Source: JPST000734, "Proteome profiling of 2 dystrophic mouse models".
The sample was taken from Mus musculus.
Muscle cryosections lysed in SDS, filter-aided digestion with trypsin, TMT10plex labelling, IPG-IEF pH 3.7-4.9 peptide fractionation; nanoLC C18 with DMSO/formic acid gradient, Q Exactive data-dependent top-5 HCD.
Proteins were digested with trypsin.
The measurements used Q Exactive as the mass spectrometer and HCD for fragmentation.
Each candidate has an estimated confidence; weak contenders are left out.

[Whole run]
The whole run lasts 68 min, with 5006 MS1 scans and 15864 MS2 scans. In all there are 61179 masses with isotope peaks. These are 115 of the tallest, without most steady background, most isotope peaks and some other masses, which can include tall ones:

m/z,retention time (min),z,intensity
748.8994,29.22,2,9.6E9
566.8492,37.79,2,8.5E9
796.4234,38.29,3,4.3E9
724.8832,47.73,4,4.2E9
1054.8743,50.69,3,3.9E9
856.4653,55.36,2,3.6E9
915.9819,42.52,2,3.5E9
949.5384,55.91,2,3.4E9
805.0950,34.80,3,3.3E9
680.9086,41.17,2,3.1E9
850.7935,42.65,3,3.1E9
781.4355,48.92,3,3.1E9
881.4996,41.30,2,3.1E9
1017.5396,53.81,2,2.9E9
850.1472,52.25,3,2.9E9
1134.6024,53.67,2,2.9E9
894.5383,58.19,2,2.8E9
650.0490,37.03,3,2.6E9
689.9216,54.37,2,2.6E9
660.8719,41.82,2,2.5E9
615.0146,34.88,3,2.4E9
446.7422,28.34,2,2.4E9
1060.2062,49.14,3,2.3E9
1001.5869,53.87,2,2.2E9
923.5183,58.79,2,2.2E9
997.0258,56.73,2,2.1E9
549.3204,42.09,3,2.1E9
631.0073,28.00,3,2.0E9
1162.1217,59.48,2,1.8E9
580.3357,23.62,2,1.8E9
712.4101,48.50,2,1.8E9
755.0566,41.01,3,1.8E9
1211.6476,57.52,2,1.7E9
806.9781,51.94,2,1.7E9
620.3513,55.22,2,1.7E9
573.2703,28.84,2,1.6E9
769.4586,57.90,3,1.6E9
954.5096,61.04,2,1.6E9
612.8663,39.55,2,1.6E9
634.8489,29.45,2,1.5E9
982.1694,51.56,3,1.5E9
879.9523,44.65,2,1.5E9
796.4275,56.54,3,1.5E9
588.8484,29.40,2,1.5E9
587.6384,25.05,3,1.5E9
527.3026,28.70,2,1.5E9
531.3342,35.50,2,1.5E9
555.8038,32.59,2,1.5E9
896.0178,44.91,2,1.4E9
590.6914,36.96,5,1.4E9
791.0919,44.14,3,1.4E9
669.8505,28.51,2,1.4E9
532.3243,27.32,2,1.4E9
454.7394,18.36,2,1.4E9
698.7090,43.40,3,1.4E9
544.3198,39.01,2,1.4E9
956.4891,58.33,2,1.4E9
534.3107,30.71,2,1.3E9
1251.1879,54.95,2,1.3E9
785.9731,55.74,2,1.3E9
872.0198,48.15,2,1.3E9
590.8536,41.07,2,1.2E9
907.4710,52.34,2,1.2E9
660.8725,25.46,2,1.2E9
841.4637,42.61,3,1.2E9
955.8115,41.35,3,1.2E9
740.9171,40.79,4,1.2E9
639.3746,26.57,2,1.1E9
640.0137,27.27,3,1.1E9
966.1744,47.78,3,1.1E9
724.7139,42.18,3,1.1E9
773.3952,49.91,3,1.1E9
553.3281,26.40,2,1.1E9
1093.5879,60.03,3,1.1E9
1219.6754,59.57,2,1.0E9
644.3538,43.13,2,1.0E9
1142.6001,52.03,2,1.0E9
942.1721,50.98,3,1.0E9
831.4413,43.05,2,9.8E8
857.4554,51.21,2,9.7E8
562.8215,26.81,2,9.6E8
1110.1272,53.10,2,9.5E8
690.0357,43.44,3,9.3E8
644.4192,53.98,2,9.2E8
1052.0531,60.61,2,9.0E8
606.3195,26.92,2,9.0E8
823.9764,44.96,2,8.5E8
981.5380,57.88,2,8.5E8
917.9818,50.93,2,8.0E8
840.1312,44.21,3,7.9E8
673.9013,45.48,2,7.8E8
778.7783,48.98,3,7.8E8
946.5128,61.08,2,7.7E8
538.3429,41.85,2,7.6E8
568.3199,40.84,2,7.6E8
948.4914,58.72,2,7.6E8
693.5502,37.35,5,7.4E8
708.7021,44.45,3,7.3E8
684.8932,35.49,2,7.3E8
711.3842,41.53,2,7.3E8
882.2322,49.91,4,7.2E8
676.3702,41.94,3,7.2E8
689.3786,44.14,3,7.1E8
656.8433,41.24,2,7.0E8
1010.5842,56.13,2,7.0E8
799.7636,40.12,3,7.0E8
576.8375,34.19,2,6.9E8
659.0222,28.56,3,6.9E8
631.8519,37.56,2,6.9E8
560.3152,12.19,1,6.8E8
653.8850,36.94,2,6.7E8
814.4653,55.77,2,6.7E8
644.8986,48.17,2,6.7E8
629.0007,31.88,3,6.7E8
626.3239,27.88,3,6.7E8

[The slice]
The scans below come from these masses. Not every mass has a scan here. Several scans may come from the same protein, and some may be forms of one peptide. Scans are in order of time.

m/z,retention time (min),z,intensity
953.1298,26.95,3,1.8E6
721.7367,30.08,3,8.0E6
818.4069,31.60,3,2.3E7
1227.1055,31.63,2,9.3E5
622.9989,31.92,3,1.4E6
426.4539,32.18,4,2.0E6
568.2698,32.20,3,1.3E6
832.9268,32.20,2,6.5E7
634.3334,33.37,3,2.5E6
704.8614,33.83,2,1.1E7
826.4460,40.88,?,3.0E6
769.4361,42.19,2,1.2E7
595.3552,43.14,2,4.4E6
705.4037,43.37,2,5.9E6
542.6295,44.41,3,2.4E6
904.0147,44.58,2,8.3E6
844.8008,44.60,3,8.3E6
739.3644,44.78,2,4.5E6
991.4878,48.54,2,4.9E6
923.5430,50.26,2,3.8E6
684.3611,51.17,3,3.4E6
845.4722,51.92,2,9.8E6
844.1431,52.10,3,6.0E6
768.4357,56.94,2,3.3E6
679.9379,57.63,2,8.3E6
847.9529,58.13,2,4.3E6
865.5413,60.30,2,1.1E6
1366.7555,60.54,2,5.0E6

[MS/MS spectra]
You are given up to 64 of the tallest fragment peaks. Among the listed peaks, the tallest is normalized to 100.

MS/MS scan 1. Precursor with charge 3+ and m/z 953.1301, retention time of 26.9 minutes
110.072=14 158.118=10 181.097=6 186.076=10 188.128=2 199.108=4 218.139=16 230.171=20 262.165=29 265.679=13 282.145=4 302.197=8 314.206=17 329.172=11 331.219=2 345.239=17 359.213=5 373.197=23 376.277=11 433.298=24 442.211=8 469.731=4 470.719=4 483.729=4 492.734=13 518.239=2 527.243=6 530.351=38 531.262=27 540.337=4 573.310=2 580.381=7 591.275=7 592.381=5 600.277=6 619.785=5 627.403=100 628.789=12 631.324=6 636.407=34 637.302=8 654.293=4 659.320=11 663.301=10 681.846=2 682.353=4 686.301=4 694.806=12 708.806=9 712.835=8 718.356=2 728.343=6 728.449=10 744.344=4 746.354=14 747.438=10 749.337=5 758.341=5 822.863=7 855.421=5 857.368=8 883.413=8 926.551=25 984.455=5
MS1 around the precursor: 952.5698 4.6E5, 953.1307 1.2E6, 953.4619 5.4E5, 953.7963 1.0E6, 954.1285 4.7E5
Interpreted peaks: y1 = 376.277 | y2 = 433.298 | y3 = 530.351 | y3 2+ = 265.679 | y4 = 627.403 | y4 2+ = 314.206 | y5 = 728.449 | y7 = 926.551 | b1 = 359.213 | b3 = 531.262 | b5 = 659.320 | b6 = 746.354 | b7 = 883.413 | b7 2+ = 442.211 | b8 = 984.455 | b8 2+ = 492.734 | b10 2+ = 600.277 | b11 2+ = 628.789 | b12 2+ = 708.806 | b13 2+ = 758.341 | b14 2+ = 822.863 | b6-H2O = 728.343 | b8-H2O 2+ = 483.729 | b9-H2O 2+ = 527.243 | b10-H2O 2+ = 591.275 | b11-H2O 2+ = 619.785 | b13-H2O 2+ = 749.337 | b15-H2O 2+ = 857.368 | a1 = 331.219 | a5 = 631.324 | a6 = 718.356 | a7 = 855.421 | PT-H2O internal = 181.097 | PT internal = 199.108 | immonium H = 110.072 | intact tag = 230.171
Peptide call: [TMT6plex]-EGDGASHTSQGC[Carbamidomethyl]VESAEPTTPPGK[TMT6plex] - firm
Source protein: A-kinase anchor protein 6 (Akap6, Q2VEB4)

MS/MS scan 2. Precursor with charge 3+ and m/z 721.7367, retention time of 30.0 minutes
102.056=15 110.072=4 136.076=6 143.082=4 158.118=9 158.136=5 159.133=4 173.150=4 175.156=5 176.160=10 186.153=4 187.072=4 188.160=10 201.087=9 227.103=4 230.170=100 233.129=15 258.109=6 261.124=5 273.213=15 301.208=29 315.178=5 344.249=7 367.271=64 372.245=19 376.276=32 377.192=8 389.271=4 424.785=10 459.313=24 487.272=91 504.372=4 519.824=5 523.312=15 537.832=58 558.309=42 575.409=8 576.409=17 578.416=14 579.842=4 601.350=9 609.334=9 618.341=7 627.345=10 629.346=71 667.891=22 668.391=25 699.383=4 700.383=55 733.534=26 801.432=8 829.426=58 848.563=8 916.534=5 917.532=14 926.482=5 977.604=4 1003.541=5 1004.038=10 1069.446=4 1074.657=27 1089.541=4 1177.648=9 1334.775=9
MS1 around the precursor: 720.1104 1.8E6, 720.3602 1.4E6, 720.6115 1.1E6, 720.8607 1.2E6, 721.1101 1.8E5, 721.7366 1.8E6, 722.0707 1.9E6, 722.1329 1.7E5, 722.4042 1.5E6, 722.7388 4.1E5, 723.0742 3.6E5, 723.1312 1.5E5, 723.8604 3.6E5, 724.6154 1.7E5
Interpreted peaks: y1 = 376.276 | y2 = 733.534 | y2 2+ = 367.271 | y3 = 848.563 | y3 2+ = 424.785 | y4 = 977.604 | y5 = 1074.657 | y5 2+ = 537.832 | y7 = 1334.775 | y7 2+ = 667.891 | b1 = 301.208 | b2 = 372.245 | b3 = 487.272 | b4 = 558.309 | b5 = 629.346 | b6 = 700.383 | b7 = 829.426 | b8 = 926.482 | b9 = 1089.541 | a1 = 273.213 | a2 = 344.249 | a5 = 601.350 | a7 = 801.432 | AA internal = 143.082 | AD internal = 187.072 | AE internal = 201.087 | EP internal = 227.103 | PY-CO internal = 233.129 | ADA internal = 258.109 | PY internal = 261.124 | immonium E = 102.056 | immonium Y = 136.076 | intact tag = 230.170 | y7 2+ isotope = 668.391
Peptide call: [TMT6plex]-AADAAAEPYPEDK[TMT6plex]K[TMT6plex] - firm
Source protein: Calcium uptake protein 1, mitochondrial (Micu1, Q8VCX5)

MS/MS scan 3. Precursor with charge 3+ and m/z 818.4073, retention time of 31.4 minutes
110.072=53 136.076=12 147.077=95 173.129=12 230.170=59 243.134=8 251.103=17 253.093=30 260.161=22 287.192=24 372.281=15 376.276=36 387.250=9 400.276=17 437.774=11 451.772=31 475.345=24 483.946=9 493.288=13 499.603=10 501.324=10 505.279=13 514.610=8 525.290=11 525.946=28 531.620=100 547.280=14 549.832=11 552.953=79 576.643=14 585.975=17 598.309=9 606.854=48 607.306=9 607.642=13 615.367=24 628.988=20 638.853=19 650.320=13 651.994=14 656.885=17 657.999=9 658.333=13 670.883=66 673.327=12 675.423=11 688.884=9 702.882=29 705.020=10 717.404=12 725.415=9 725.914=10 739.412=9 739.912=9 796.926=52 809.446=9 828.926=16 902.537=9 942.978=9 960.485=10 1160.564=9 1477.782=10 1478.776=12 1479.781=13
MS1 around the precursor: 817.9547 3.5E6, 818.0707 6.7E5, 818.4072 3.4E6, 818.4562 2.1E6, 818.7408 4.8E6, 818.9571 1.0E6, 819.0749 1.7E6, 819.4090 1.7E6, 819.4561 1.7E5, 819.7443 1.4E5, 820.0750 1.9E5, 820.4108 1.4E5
Interpreted peaks: y1 = 147.077 | y2 = 260.161 | b1 = 287.192 | b3 2+ = 387.250 | b4 = 902.537 | b4 2+ = 451.772 | b5 2+ = 525.290 | b7 2+ = 638.853 | b8 2+ = 702.882 | b10 2+ = 828.926 | y2-NH3 = 243.134 | immonium H = 110.072 | immonium Y = 136.076 | intact tag = 230.170
Peptide call: [TMT6plex]-GK[TMT6plex]EEM[Oxidation]LNQHDYESASLQ - firm
Source protein: Alpha-actinin-3 (Actn3, O88990)

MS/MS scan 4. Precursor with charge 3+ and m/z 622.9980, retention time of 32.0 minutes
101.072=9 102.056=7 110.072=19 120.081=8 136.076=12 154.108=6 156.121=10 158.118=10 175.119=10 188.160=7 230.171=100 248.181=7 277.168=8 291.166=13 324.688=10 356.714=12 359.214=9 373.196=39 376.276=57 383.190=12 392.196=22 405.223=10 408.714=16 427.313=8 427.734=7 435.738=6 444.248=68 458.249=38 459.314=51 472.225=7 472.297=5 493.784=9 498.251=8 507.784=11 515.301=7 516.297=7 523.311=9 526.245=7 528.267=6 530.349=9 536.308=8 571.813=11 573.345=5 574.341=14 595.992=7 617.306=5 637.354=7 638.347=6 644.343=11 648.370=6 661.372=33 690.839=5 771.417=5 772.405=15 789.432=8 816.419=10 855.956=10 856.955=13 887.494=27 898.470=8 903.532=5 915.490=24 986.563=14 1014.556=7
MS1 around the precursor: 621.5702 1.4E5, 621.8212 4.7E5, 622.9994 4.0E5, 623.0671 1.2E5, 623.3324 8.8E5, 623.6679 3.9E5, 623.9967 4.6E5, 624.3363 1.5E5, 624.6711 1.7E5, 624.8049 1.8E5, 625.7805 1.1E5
Interpreted peaks: y1 = 376.276 | y2 = 523.311 | b3 = 648.370 | b3 2+ = 324.688 | b4 2+ = 373.196 | b5 = 816.419 | b5 2+ = 408.714 | b6 = 915.490 | b6 2+ = 458.249 | b7 = 1014.556 | b7 2+ = 507.784 | b8 2+ = 571.813 | y2-CH4SO = 459.314 | y3-CH4SO = 574.341 | y4-CH4SO = 661.372 | y5-CH4SO = 789.432 | b6-NH3 = 898.470 | a6 = 887.494 | a7 = 986.563 | immonium Q = 101.072 | immonium F = 120.081 | intact tag = 230.171
Peptide call: [TMT6plex]-RFDD[Dehydrated]AVVQSDM[Oxidation]K[TMT6plex] - good
Source protein: Heat shock cognate 71 kDa protein (Hspa8, P63017)

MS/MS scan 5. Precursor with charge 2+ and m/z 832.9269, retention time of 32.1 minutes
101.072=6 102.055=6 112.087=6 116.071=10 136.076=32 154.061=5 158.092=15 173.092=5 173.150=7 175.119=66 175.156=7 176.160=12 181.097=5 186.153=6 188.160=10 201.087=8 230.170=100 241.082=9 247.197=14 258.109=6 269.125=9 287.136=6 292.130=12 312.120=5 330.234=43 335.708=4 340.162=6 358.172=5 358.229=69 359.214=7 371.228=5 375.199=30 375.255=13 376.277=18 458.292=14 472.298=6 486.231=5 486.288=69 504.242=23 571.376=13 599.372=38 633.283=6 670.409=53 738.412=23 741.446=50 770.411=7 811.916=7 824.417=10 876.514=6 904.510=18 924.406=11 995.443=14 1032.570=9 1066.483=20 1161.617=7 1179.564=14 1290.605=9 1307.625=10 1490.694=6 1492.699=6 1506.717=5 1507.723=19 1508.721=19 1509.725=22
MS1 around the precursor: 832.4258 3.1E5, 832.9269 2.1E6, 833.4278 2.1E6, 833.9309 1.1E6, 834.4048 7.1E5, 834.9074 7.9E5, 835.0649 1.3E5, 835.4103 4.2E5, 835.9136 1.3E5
Interpreted peaks: y1 = 175.119 | y3 = 375.199 | y4 = 504.242 | y5 = 633.283 | y7 = 924.406 | y8 = 995.443 | y9 = 1066.483 | y10 = 1179.564 | y11 = 1307.625 | b1 = 358.229 | b2 = 486.288 | b3 = 599.372 | b4 = 670.409 | b5 = 741.446 | b6 = 904.510 | b7 = 1032.570 | b8 = 1161.617 | y1-NH3 = 158.092 | y2-NH3 = 287.136 | y3-NH3 = 358.172 | y4-H2O = 486.231 | y11-NH3 = 1290.605 | a1 = 330.234 | a2 = 458.292 | a3 = 571.376 | a6 = 876.514 | precursor-NH3 2+ = 824.417 | EA-CO internal = 173.092 | EA internal = 201.087 | QE internal = 258.109 | YQ internal = 292.130 | immonium Q = 101.072 | immonium E = 102.055 | immonium R-NH3 = 112.087 | immonium Y = 136.076 | intact tag = 230.170
Peptide call: [TMT6plex]-QQLAAYQEEAER - firm
Source protein: Homer protein homolog 1 (Homer1, Q9Z2Y3)

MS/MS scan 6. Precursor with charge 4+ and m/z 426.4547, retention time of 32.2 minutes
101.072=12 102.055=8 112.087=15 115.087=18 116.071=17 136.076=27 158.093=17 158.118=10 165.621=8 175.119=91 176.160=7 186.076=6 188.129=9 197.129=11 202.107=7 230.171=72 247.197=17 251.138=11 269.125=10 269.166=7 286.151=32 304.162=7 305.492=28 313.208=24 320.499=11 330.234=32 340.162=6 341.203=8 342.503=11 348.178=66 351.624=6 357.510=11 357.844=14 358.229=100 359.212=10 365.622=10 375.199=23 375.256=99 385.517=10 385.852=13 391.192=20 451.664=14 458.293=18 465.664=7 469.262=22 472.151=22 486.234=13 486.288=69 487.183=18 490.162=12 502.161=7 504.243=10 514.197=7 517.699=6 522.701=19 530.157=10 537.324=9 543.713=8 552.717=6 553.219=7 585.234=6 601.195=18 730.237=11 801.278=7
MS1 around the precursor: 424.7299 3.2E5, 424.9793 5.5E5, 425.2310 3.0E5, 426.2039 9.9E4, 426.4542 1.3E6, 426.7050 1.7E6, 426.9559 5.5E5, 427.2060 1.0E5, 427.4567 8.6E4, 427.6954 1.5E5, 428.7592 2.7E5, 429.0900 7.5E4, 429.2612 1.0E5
Compared with scan 5, the neutral mass is about 37.95 Da heavier. Recurring here: that scan's b1, b2, y1, y3 and y4.
Interpreted peaks: y1 = 175.119 | y2 = 304.162 | y3 = 375.199 | y4 = 504.243 | y9 2+ = 552.717 | b1 = 358.229 | b2 = 486.288 | y1-NH3 = 158.093 | y2-H2O = 286.151 | y4-H2O = 486.234 | y9-H2O 2+ = 543.713 | b2-NH3 = 469.262 | a1 = 330.234 | a2 = 458.293 | AYQE[Cation:Ca] internal = 530.157 | immonium Q = 101.072 | immonium E = 102.055 | immonium R-NH3 = 112.087 | immonium Y = 136.076 | intact tag = 230.171 | y9 2+ isotope = 553.219
Peptide call: [TMT6plex]-QQLAAYQEEAER, carrying a calcium ion in place of two protons (+37.947 Da) at an undetermined site - good
Source protein: Homer protein homolog 1 (Homer1, Q9Z2Y3)

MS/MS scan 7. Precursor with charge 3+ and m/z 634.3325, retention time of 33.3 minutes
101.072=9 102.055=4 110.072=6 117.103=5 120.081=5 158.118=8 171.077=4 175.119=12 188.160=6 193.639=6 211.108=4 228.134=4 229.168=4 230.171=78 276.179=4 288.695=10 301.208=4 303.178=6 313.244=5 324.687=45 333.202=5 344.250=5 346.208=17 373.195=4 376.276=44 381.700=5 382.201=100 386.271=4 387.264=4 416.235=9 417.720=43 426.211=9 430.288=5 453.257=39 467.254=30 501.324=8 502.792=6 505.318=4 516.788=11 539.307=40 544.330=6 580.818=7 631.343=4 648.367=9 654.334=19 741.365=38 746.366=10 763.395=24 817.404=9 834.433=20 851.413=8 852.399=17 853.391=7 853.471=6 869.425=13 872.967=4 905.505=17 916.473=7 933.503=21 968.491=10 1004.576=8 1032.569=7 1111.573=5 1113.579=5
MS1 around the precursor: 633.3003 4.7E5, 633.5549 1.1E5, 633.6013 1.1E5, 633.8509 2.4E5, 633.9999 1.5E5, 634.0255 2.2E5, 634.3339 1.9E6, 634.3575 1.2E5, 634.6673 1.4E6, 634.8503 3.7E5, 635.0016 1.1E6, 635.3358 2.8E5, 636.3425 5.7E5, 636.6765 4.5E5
Relative to scan 4, this peptide measures about 34.00 Da heavier. The peaks in common include scan 4's b3, b3 2+ and y1.
Interpreted peaks: y1 = 376.276 | y2 = 539.307 | y3 = 654.334 | y4 = 741.365 | y5 = 869.425 | y6 = 968.491 | b1 = 386.271 | b1 2+ = 193.639 | b3 = 648.367 | b3 2+ = 324.687 | b4 = 763.395 | b4 2+ = 382.201 | b5 = 834.433 | b5 2+ = 417.720 | b6 = 933.503 | b6 2+ = 467.254 | b7 = 1032.569 | b7 2+ = 516.788 | b8 2+ = 580.818 | y5-H2O = 851.413 | y5-NH3 = 852.399 | y5-H2O 2+ = 426.211 | b3-NH3 = 631.343 | b4-NH3 = 746.366 | b4-H2O 2+ = 373.195 | b5-NH3 = 817.404 | b6-NH3 = 916.473 | a6 = 905.505 | a7 = 1004.576 | VQ internal = 228.134 | immonium Q = 101.072 | immonium F = 120.081 | intact tag = 230.171
Peptide call: [TMT6plex]-RFDDAVVQSDM[Dioxidation]K[TMT6plex] - good
Source protein: Heat shock cognate 71 kDa protein (Hspa8, P63017)

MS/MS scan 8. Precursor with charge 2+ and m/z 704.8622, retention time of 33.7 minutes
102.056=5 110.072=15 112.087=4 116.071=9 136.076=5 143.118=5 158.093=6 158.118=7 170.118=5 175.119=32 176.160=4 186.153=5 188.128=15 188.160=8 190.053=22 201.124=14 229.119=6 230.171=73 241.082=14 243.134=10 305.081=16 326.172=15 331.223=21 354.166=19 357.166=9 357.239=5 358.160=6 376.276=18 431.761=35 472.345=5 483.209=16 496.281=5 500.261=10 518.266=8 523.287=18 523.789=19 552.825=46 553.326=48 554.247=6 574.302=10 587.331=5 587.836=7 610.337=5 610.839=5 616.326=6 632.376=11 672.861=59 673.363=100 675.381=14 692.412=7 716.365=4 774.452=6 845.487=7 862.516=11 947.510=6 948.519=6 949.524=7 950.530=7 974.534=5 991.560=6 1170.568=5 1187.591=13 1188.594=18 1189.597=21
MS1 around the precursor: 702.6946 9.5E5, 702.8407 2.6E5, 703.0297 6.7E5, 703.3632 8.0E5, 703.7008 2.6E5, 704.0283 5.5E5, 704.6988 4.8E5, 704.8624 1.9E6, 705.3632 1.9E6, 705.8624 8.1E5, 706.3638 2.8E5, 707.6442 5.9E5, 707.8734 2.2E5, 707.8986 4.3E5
Interpreted peaks: y1 = 175.119 | y3 = 692.412 | y5 = 862.516 | y5 2+ = 431.761 | y6 = 991.560 | y6 2+ = 496.281 | y7 2+ = 552.825 | y8 2+ = 610.337 | b1 = 190.053 | b2 = 305.081 | y1-NH3 = 158.093 | y3-NH3 = 675.381 | y4-NH3 = 774.452 | y5-NH3 = 845.487 | y6-NH3 = 974.534 | b2-CH4SO = 241.082 | b3-CH4SO = 354.166 | b4-CH4SO = 483.209 | b5-CH4SO = 554.247 | precursor-CH4SO 2+ = 672.861 | DLE internal = 358.160 | immonium E = 102.056 | immonium R-NH3 = 112.087 | intact tag = 230.171 | y7 2+ isotope = 553.326 | y8 2+ isotope = 610.839
Peptide call: [Acetyl]-M[Oxidation]DLEAVC[Carbamidomethyl]K[TMT6plex]R - firm
Source protein: Phosphoacetylglucosamine mutase (Pgm3, Q9CYR6)

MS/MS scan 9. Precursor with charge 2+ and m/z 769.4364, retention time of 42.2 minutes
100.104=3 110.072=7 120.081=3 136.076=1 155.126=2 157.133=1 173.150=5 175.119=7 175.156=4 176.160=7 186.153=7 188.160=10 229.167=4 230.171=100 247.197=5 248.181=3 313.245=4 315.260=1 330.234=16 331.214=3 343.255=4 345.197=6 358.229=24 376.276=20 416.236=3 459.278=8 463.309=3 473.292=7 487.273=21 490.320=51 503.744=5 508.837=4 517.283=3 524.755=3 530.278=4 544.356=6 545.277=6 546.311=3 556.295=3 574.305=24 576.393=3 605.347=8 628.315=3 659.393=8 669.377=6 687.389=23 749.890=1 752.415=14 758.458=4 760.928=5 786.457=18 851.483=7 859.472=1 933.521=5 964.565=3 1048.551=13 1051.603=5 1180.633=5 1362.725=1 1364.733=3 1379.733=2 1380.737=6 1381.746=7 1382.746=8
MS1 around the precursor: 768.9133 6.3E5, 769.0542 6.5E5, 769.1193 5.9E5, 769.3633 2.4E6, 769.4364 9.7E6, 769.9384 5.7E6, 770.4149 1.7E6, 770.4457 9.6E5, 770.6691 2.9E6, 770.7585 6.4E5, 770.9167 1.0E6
Interpreted peaks: y1 = 376.276 | y2 = 490.320 | y3 = 605.347 | y4 = 752.415 | y5 = 851.483 | y6 = 964.565 | y7 = 1051.603 | y8 = 1180.633 | b1 = 358.229 | b2 = 487.273 | b3 = 574.305 | b4 = 687.389 | b5 = 786.457 | b6 = 933.521 | b7 = 1048.551 | y2-NH3 = 473.292 | b3-H2O = 556.295 | b4-H2O = 669.377 | a1 = 330.234 | a2 = 459.278 | a3 = 546.311 | a4 = 659.393 | a5 = 758.458 | precursor-NH3 2+ = 760.928 | immonium F = 120.081 | intact tag = 230.171
Peptide call: [TMT6plex]-QESLVFDNK[TMT6plex] - firm
Source protein: Alpha-actinin-3 (Actn3, O88990)

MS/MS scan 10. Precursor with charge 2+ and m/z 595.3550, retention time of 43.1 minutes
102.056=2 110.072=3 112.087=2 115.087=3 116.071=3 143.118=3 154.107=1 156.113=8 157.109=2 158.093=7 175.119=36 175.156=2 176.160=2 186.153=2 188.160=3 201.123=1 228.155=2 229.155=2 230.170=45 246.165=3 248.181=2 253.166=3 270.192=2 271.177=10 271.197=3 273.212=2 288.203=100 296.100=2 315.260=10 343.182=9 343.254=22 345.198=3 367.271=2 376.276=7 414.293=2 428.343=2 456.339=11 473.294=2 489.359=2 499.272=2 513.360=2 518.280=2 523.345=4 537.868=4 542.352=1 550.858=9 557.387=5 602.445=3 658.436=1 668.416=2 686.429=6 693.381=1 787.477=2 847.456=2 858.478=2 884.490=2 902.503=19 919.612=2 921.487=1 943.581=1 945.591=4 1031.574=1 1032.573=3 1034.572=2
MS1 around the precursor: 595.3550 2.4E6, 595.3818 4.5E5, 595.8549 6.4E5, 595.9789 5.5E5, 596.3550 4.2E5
Interpreted peaks: y1 = 175.119 | y2 = 288.203 | y7 = 847.456 | b1 = 343.254 | b2 = 456.339 | b3 = 557.387 | b4 = 686.429 | b5 = 787.477 | b6 = 902.503 | y1-H2O = 157.109 | y1-NH3 = 158.093 | y2-H2O = 270.192 | y2-NH3 = 271.177 | b4-H2O = 668.416 | b6-H2O = 884.490 | a1 = 315.260 | a2 = 428.343 | a4 = 658.436 | immonium E = 102.056 | immonium R-NH3 = 112.087 | intact tag = 230.170
Peptide call: [TMT6plex]-LLTETDIR - firm
Source protein: Sialoadhesin (Siglec1, Q62230)

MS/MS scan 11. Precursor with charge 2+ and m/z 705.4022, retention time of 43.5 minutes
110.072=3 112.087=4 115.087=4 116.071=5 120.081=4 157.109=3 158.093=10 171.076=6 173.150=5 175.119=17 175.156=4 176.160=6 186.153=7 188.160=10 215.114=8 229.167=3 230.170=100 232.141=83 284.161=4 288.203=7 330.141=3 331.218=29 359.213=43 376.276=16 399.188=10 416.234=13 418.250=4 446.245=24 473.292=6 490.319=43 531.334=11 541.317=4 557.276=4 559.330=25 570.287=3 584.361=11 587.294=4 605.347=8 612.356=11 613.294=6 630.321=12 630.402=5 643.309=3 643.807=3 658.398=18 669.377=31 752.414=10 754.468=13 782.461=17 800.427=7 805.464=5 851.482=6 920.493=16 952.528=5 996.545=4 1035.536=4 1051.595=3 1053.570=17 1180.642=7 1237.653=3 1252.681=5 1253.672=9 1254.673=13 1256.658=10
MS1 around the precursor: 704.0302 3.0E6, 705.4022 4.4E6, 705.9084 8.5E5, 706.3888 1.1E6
Compared with scan 9, the neutral mass is about 128.07 Da lighter. Shared peaks include that scan's y1, y2, y3, y4, y5 and y7. Moved by the same mass: scan 9's b2 to 359.213 (b1 here), b3 to 446.245 (b2 here), b4 to 559.330 (b3 here), b5 to 658.398 (b4 here), b6 to 805.464 (b5 here).
Interpreted peaks: y1 = 376.276 | y2 = 490.319 | y3 = 605.347 | y4 = 752.414 | y5 = 851.482 | y7 = 1051.595 | b1 = 359.213 | b2 = 446.245 | b3 = 559.330 | b4 = 658.398 | b5 = 805.464 | b6 = 920.493 | y2-NH3 = 473.292 | b3-H2O = 541.317 | a1 = 331.218 | a2 = 418.250 | a3 = 531.334 | a4 = 630.402 | immonium F = 120.081 | intact tag = 230.170
Peptide call: [TMT6plex]-ESLVFDNK[TMT6plex] - good
Source protein: Alpha-actinin-3 (Actn3, O88990)

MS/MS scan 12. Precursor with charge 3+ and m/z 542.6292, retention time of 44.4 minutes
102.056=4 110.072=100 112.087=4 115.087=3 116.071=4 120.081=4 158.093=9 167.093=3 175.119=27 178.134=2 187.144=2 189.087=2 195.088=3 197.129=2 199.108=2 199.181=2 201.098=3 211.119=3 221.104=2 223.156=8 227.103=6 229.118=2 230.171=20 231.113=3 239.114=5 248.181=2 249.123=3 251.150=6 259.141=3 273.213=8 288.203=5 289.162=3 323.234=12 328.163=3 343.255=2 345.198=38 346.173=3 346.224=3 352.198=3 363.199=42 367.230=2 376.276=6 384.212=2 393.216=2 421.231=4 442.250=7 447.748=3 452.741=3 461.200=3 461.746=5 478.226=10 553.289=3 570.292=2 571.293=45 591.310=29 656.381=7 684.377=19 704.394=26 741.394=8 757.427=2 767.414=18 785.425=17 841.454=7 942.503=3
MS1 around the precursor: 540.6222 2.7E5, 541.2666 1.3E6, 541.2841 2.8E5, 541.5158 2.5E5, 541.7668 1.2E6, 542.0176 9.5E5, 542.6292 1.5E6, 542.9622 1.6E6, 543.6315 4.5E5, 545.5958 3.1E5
Interpreted peaks: y1 = 175.119 | y3 = 363.199 | y4 = 478.226 | y5 = 591.310 | y6 = 704.394 | y7 = 841.454 | y7 2+ = 421.231 | y8 = 942.503 | b1 = 345.198 | b2 = 442.250 | b3 = 571.293 | b4 = 684.377 | b5 = 785.425 | b6 2+ = 461.746 | y1-NH3 = 158.093 | y2-NH3 = 259.141 | y3-NH3 = 346.173 | y4-NH3 = 461.200 | b5-H2O = 767.414 | b6-H2O 2+ = 452.741 | a4 = 656.381 | a5 = 757.427 | ST internal = 189.087 | PE-CO internal = 199.108 | TH-CO internal = 211.119 | TH-H2O internal = 221.104 | HL-CO internal = 223.156 | PE internal = 227.103 | ID internal = 229.118 | TH internal = 239.114 | HL internal = 251.150 | ITH internal = 352.198 | immonium E = 102.056 | immonium H = 110.072 | immonium R-NH3 = 112.087 | intact tag = 230.171
Peptide call: [TMT6plex]-DPEITHLIDSTR - firm
Source protein: Carboxypeptidase M (Cpm, Q80V42)

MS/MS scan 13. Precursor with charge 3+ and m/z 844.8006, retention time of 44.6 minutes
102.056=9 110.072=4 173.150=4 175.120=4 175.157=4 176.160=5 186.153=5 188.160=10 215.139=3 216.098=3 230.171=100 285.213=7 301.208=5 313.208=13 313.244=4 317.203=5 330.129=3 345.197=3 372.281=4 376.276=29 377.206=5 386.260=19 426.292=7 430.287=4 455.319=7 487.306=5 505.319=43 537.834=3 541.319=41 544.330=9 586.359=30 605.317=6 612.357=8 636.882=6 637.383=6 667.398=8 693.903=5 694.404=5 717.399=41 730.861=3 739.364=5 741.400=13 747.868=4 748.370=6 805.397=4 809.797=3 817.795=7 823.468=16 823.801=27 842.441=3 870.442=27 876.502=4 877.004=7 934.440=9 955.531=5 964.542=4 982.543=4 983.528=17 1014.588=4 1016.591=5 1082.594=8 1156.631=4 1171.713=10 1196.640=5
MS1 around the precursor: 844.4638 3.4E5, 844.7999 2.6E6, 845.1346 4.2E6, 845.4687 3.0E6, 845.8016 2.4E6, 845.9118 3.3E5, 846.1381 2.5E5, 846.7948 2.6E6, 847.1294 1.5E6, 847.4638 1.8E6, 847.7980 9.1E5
Interpreted peaks: no ion series assigned
Peptide call: no peptide assigned

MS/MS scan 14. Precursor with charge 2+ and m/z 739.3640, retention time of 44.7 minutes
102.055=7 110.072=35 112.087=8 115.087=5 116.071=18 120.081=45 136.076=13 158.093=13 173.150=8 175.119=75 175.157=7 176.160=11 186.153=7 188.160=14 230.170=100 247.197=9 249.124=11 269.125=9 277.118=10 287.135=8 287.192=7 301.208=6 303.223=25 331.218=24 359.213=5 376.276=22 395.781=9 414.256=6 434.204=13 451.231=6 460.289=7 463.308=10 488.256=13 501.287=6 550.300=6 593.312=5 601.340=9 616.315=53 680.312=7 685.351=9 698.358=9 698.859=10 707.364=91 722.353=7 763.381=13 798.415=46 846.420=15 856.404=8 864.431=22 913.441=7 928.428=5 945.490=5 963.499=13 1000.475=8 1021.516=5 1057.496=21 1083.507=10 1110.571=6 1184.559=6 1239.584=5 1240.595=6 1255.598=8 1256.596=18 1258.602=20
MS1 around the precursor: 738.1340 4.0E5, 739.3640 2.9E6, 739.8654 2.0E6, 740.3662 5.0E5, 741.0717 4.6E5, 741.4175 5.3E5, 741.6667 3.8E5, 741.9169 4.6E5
Interpreted peaks: y1 = 175.119 | y3 = 451.231 | y4 = 550.300 | y6 = 798.415 | y7 = 913.441 | y8 = 1000.475 | b1 = 331.218 | b4 = 680.312 | b6 = 928.428 | y1-NH3 = 158.093 | y2-NH3 = 287.135 | y3-NH3 = 434.204 | y9-CH4SO = 1083.507 | b2-CH4SO = 414.256 | b3-CH4SO = 501.287 | b4-CH4SO = 616.315 | b5-CH4SO = 763.381 | b6-CH4SO = 864.431 | b7-CH4SO = 963.499 | b8-CH4SO = 1110.571 | a1 = 303.223 | precursor-CH4SO 2+ = 707.364 | immonium E = 102.055 | immonium R-NH3 = 112.087 | immonium F = 120.081 | intact tag = 230.170
Peptide call: [TMT6plex]-TM[Oxidation]SDFTVFER - firm
Source protein: GATOR2 complex protein MIOS (Mios, Q8VE19)

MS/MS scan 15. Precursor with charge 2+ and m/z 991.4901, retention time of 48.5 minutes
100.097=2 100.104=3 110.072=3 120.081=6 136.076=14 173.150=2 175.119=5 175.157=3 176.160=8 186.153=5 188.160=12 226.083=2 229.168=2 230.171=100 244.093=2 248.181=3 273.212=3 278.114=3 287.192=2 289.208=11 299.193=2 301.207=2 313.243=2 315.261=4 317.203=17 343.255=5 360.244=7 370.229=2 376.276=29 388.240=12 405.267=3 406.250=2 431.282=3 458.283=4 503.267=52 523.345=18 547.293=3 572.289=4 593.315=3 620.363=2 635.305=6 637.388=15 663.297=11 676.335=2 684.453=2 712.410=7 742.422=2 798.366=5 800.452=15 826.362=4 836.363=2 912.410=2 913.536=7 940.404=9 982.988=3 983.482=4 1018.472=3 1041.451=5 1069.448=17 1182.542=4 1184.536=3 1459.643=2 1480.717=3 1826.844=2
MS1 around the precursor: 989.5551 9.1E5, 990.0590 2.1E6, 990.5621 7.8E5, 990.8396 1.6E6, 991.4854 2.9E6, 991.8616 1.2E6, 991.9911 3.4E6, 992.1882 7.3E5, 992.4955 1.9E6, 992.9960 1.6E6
Interpreted peaks: y1 = 376.276 | y2 = 523.345 | y3 = 637.388 | y4 = 800.452 | y5 = 913.536 | b1 = 317.203 | b2 = 388.240 | b3 = 503.267 | b4 = 663.297 | b5 = 826.362 | b6 = 940.404 | b7 = 1069.448 | b8 = 1182.542 | b10 = 1459.643 | y3-NH3 = 620.363 | b2-H2O = 370.229 | a1 = 289.208 | a2 = 360.244 | a4 = 635.305 | a5 = 798.366 | a6 = 912.410 | a7 = 1041.451 | NE-H2O internal = 226.083 | NE internal = 244.093 | YN internal = 278.114 | immonium F = 120.081 | immonium Y = 136.076 | intact tag = 230.171
Peptide call: [TMT6plex]-SADC[Carbamidomethyl]YNEIYNFK[TMT6plex] - firm
Source protein: Transmembrane protein 87A (Tmem87a, Q8BXN9)

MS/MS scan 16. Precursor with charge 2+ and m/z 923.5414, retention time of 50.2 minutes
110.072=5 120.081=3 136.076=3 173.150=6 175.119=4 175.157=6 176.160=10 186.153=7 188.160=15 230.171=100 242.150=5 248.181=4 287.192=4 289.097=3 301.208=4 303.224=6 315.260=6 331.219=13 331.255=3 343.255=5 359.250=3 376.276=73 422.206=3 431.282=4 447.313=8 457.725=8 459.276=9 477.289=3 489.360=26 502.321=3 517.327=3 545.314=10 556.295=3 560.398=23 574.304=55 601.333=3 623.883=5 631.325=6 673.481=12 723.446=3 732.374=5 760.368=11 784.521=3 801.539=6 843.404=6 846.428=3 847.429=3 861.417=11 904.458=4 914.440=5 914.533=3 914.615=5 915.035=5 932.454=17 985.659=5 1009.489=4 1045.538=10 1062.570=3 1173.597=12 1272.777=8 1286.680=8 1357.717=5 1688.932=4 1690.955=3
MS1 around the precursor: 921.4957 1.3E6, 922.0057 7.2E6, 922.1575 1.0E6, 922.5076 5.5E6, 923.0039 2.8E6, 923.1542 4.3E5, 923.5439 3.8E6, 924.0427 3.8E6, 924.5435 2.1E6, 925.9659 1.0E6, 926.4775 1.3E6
Interpreted peaks: y1 = 376.276 | y2 = 489.360 | y3 = 560.398 | y4 = 673.481 | y5 = 801.539 | y7 = 985.659 | y10 = 1272.777 | b1 = 331.219 | b2 = 459.276 | b3 = 574.304 | b4 = 631.325 | b5 = 760.368 | b6 = 861.417 | b7 = 932.454 | b8 = 1045.538 | b9 = 1173.597 | b10 = 1286.680 | b11 = 1357.717 | y1-NH3 = 359.250 | y5-NH3 = 784.521 | b3-H2O = 556.295 | b6-H2O = 843.404 | b7-H2O = 914.440 | a1 = 303.224 | a2 = 431.282 | a5 = 732.374 | a7 = 904.458 | precursor-H2O 2+ = 914.533 | LQ internal = 242.150 | intact tag = 230.171 | precursor-H2O 2+ isotope = 915.035
Peptide call: [TMT6plex]-TQDGETALQLAIK[TMT6plex] - firm
Source protein: Rabankyrin-5 (Ankfy1, Q810B6)

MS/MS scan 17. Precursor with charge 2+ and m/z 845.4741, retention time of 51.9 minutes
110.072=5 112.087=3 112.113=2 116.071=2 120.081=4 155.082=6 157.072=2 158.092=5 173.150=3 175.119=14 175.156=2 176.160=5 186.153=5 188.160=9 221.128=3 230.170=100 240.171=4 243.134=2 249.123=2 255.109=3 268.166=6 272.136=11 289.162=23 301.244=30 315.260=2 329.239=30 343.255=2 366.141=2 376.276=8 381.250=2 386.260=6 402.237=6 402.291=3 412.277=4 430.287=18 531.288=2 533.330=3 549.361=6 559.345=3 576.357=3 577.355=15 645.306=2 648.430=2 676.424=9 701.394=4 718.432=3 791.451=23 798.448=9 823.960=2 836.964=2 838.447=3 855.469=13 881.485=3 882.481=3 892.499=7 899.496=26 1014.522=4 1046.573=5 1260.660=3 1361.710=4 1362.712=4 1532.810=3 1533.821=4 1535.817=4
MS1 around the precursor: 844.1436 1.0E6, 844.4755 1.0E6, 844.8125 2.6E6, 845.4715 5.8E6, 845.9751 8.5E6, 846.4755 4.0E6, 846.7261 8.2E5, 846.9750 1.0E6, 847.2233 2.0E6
Interpreted peaks: y1 = 175.119 | y2 = 289.162 | y4 = 531.288 | y6 = 701.394 | y7 = 798.448 | y8 = 899.496 | y9 = 1014.522 | y11 = 1260.660 | y12 = 1361.710 | b1 = 329.239 | b2 = 430.287 | b3 = 577.355 | b4 = 676.424 | b5 = 791.451 | b6 = 892.499 | b8 = 1046.573 | y1-NH3 = 158.092 | y2-NH3 = 272.136 | y8-H2O = 881.485 | b2-H2O = 412.277 | b3-H2O = 559.345 | a1 = 301.244 | a2 = 402.291 | a3 = 549.361 | a4 = 648.430 | precursor-NH3 2+ = 836.964 | PG internal = 155.082 | TF-CO internal = 221.128 | IE internal = 243.134 | TF internal = 249.123 | PGI internal = 268.166 | PGII internal = 381.250 | immonium R-NH3 = 112.087 | immonium F = 120.081 | intact tag = 230.170 | y12 isotope = 1362.712
Peptide call: [TMT6plex]-VTFVDTPGIIENR - firm
Source protein: Sarcalumenin (Srl, Q7TQ48)

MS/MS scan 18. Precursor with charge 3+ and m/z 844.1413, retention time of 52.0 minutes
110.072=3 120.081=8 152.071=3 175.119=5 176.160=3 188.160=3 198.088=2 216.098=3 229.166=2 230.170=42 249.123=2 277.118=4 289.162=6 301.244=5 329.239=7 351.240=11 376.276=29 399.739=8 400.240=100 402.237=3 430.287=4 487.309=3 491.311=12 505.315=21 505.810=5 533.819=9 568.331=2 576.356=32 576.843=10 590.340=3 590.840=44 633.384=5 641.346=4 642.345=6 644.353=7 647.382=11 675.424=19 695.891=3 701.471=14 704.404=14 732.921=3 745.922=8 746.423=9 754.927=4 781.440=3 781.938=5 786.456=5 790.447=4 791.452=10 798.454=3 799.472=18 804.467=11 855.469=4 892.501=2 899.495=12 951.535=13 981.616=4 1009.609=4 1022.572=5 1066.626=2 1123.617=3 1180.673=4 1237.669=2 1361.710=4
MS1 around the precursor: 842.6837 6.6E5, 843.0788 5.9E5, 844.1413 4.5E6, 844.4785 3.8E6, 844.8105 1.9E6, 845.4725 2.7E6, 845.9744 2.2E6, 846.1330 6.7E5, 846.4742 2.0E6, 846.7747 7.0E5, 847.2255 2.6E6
Interpreted peaks: y1 = 376.276 | y2 = 505.315 | y3 = 576.356 | y4 = 675.424 | y5 = 804.467 | y6 = 951.535 | y7 = 1022.572 | y8 = 1123.617 | y9 = 1237.669 | b3 = 799.472 | b3 2+ = 400.240 | b5 = 1009.609 | b6 = 1066.626 | b6 2+ = 533.819 | b7 = 1180.673 | b7 2+ = 590.840 | b8 2+ = 647.382 | b9 2+ = 704.404 | b10 2+ = 754.927 | b11 2+ = 790.447 | y2-H2O = 487.309 | y5-H2O = 786.456 | b9-NH3 2+ = 695.891 | b10-H2O 2+ = 745.922 | b11-H2O 2+ = 781.440 | b11-NH3 2+ = 781.938 | b12-NH3 2+ = 855.469 | a5 = 981.616 | NT-H2O internal = 198.088 | NT internal = 216.098 | FE-CO internal = 249.123 | FE internal = 277.118 | immonium F = 120.081 | intact tag = 230.170 | b10-H2O 2+ isotope = 746.423
Peptide call: [TMT6plex]-K[TMT6plex]D[Dehydrated]DPIGNLNTAFEVAEK[TMT6plex] - tentative / [TMT6plex]-K[TMT6plex]DD[Dehydrated]PIGNLNTAFEVAEK[TMT6plex] - tentative
Source protein: Alpha-actinin-3 (Actn3, O88990)

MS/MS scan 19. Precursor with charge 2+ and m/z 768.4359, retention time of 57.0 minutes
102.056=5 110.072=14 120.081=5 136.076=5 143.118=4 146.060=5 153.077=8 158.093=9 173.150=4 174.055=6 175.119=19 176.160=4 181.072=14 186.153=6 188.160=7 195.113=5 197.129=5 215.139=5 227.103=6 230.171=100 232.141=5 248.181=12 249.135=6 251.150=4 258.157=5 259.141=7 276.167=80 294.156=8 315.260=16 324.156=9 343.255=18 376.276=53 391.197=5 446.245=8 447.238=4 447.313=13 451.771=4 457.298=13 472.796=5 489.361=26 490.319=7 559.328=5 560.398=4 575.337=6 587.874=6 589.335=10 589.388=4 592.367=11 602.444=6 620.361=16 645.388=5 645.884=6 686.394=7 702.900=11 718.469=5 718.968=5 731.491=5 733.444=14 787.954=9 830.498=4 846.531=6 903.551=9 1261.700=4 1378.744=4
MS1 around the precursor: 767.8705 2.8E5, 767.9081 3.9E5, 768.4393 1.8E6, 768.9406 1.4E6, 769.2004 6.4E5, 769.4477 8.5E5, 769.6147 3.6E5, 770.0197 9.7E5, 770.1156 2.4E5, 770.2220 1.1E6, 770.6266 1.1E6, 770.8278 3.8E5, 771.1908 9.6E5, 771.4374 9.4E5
Interpreted peaks: y1 = 175.119 | y2 = 276.167 | y3 = 391.197 | b1 = 343.255 | b2 = 457.298 | b3 = 620.361 | b4 = 733.444 | b5 = 846.531 | b6 = 903.551 | y1-NH3 = 158.093 | y2-H2O = 258.157 | y2-NH3 = 259.141 | a1 = 315.260 | a3 = 592.367 | immonium E = 102.056 | immonium Y = 136.076 | intact tag = 230.171
Peptide call: [TMT6plex]-INYLLGLEDTR - firm
Source protein: Sarcalumenin (Srl, Q7TQ48)

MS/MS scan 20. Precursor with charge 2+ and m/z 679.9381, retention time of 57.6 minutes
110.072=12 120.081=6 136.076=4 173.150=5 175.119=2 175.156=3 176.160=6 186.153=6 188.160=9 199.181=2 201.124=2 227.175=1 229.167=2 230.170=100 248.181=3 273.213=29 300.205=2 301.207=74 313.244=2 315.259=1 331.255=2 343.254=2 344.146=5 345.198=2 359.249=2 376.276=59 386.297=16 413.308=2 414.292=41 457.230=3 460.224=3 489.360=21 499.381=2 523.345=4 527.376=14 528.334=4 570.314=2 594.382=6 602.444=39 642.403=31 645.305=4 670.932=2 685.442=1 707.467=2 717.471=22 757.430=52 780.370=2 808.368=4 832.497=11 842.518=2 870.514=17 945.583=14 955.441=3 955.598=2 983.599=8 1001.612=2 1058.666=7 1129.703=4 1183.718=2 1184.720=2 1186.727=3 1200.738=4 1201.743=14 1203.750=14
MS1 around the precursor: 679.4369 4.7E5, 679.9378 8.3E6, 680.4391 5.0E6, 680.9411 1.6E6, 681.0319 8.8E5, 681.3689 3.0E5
Interpreted peaks: y1 = 376.276 | y2 = 489.360 | y3 = 602.444 | y4 = 717.471 | y5 = 832.497 | y6 = 945.583 | y7 = 1058.666 | b1 = 301.207 | b2 = 414.292 | b3 = 527.376 | b4 = 642.403 | b5 = 757.430 | b6 = 870.514 | b7 = 983.599 | y1-NH3 = 359.249 | a1 = 273.213 | a2 = 386.297 | a3 = 499.381 | a6 = 842.518 | a7 = 955.598 | precursor-H2O 2+ = 670.932 | IL-CO internal = 199.181 | IL internal = 227.175 | LDD internal = 344.146 | ILDD internal = 457.230 | intact tag = 230.170
Peptide call: [TMT6plex]-AILDDLLK[TMT6plex] - firm
Source protein: Long-chain-fatty-acid--CoA ligase 1 (Acsl1, P41216)

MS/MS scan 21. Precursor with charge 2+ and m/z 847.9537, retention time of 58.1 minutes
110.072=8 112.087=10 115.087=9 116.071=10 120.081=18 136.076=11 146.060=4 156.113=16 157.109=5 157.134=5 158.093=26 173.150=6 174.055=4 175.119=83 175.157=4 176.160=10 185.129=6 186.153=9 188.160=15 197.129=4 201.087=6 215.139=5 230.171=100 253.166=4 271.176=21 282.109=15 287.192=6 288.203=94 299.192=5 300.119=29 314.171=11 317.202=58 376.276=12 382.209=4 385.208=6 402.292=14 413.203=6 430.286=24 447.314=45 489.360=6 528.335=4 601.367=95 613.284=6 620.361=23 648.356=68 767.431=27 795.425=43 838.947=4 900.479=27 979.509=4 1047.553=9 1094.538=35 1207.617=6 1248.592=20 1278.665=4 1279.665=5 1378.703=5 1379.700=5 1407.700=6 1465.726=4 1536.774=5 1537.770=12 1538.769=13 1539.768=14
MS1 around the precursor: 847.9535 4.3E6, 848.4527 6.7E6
Interpreted peaks: y1 = 175.119 | y2 = 288.203 | y5 = 601.367 | y8 = 900.479 | y9 = 1047.553 | y11 = 1378.703 | b1 = 317.202 | b2 = 430.286 | b3 = 648.356 | b4 = 795.425 | b6 = 979.509 | b7 = 1094.538 | b8 = 1207.617 | b9 = 1278.665 | b10 = 1407.700 | y1-H2O = 157.109 | y1-NH3 = 158.093 | y2-NH3 = 271.176 | y10-NH3 = 1248.592 | a2 = 402.292 | a3 = 620.361 | a4 = 767.431 | a10 = 1379.700 | precursor-H2O 2+ = 838.947 | LA-CO internal = 157.134 | LA internal = 185.129 | AE internal = 201.087 | PSD-H2O internal = 282.109 | PSD internal = 300.119 | LAE internal = 314.171 | PSDL internal = 413.203 | PSDLAE internal = 613.284 | immonium R-NH3 = 112.087 | immonium F = 120.081 | intact tag = 230.171 | b9 isotope = 1279.665
Peptide call: [TMT6plex]-SLW[Dioxidation]FPSDLAELR - good
Source protein: Transmembrane protein 41A (Tmem41a, Q9D8U2)

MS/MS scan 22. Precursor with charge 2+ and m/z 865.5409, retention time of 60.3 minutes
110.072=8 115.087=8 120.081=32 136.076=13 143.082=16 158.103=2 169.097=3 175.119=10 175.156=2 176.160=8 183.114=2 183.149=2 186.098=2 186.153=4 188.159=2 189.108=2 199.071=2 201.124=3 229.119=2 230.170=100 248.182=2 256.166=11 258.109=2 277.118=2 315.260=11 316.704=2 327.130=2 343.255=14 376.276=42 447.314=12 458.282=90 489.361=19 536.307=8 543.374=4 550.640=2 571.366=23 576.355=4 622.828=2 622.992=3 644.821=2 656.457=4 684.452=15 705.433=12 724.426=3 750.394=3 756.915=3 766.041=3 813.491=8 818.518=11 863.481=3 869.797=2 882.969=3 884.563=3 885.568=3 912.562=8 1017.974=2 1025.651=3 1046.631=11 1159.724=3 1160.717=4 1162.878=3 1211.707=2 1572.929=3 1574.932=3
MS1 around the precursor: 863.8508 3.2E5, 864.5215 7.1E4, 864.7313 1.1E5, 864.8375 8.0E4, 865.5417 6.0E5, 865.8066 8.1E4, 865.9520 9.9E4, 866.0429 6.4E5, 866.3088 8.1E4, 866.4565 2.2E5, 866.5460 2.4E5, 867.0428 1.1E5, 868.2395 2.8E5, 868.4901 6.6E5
Interpreted peaks: no ion series assigned
Peptide call: unassigned

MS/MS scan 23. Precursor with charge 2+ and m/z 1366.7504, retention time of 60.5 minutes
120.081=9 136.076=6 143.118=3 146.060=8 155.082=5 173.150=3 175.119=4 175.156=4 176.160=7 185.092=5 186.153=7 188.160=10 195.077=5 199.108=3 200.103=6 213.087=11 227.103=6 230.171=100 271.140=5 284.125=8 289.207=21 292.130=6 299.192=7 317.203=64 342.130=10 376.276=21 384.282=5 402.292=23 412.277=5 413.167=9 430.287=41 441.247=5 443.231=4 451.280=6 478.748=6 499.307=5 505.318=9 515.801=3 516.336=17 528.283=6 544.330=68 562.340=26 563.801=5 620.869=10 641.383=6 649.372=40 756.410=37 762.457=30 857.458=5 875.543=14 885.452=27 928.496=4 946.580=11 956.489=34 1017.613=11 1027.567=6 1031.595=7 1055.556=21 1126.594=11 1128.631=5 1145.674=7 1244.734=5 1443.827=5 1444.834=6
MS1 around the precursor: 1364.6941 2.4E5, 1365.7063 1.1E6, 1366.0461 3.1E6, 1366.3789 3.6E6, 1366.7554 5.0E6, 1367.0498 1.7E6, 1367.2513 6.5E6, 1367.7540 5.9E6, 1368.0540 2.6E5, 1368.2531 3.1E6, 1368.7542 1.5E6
Interpreted peaks: no ion series assigned
Peptide call: no peptide assigned

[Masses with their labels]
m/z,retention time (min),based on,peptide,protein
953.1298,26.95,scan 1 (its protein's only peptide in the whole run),[TMT6plex]-EGDGASHTSQGC[Carbamidomethyl]VESAEPTTPPGK[TMT6plex],Akap6 (rests on one peptide)
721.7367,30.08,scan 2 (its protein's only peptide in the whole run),[TMT6plex]-AADAAAEPYPEDK[TMT6plex]K[TMT6plex],Micu1 (rests on one peptide)
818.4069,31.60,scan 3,[TMT6plex]-GK[TMT6plex]EEM[Oxidation]LNQHDYESASLQ,Actn3
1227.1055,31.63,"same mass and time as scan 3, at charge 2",[TMT6plex]-GK[TMT6plex]EEM[Oxidation]LNQHDYESASLQ,Actn3
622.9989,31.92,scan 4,[TMT6plex]-RFDD[Dehydrated]AVVQSDM[Oxidation]K[TMT6plex],Hspa8
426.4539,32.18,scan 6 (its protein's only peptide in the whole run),"[TMT6plex]-QQLAAYQEEAER, carrying a calcium ion in place of two protons (+37.947 Da) at an undetermined site",Homer1 (rests on one peptide)
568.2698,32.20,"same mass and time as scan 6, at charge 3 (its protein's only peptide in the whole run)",[TMT6plex]-QQLAAYQEEAER with a calcium ion in place of two protons (+37.947 Da) (unlocalised),Homer1 (rests on one peptide)
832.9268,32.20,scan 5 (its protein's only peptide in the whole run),[TMT6plex]-QQLAAYQEEAER,Homer1 (rests on one peptide)
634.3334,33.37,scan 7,[TMT6plex]-RFDDAVVQSDM[Dioxidation]K[TMT6plex],Hspa8
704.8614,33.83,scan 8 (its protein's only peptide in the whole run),[Acetyl]-M[Oxidation]DLEAVC[Carbamidomethyl]K[TMT6plex]R,Pgm3 (rests on one peptide)
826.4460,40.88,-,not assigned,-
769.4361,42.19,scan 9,[TMT6plex]-QESLVFDNK[TMT6plex],Actn3
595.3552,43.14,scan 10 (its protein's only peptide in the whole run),[TMT6plex]-LLTETDIR,Siglec1 (rests on one peptide)
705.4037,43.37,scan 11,[TMT6plex]-ESLVFDNK[TMT6plex],Actn3
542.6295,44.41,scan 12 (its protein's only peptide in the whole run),[TMT6plex]-DPEITHLIDSTR,Cpm (rests on one peptide)
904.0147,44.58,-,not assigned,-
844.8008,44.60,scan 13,not assigned,-
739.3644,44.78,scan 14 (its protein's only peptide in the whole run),[TMT6plex]-TM[Oxidation]SDFTVFER,Mios (rests on one peptide)
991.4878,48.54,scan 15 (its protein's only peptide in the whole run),[TMT6plex]-SADC[Carbamidomethyl]YNEIYNFK[TMT6plex],Tmem87a (rests on one peptide)
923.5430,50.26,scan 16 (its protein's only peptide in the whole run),[TMT6plex]-TQDGETALQLAIK[TMT6plex],Ankfy1 (rests on one peptide)
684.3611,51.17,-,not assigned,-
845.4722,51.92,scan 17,[TMT6plex]-VTFVDTPGIIENR,Srl
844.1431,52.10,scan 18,[TMT6plex]-K[TMT6plex]D[Dehydrated]DPIGNLNTAFEVAEK[TMT6plex] (site uncertain),Actn3
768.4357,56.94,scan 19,[TMT6plex]-INYLLGLEDTR,Srl
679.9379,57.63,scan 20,[TMT6plex]-AILDDLLK[TMT6plex],Acsl1
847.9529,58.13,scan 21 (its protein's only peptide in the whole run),[TMT6plex]-SLW[Dioxidation]FPSDLAELR,Tmem41a (rests on one peptide)
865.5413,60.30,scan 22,not assigned,-
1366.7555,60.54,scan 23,not assigned,-

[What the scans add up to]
- Scans 3, 9, 11 and 18: 4 peptides of Alpha-actinin-3 (Actn3, O88990). These scans cover residues 211-227, 425-441 and 709-717 of its 900 residues.
- Scans 17 and 19: 2 peptides of Sarcalumenin (Srl, Q7TQ48). These scans cover residues 109-119 and 185-197 of its 472 residues.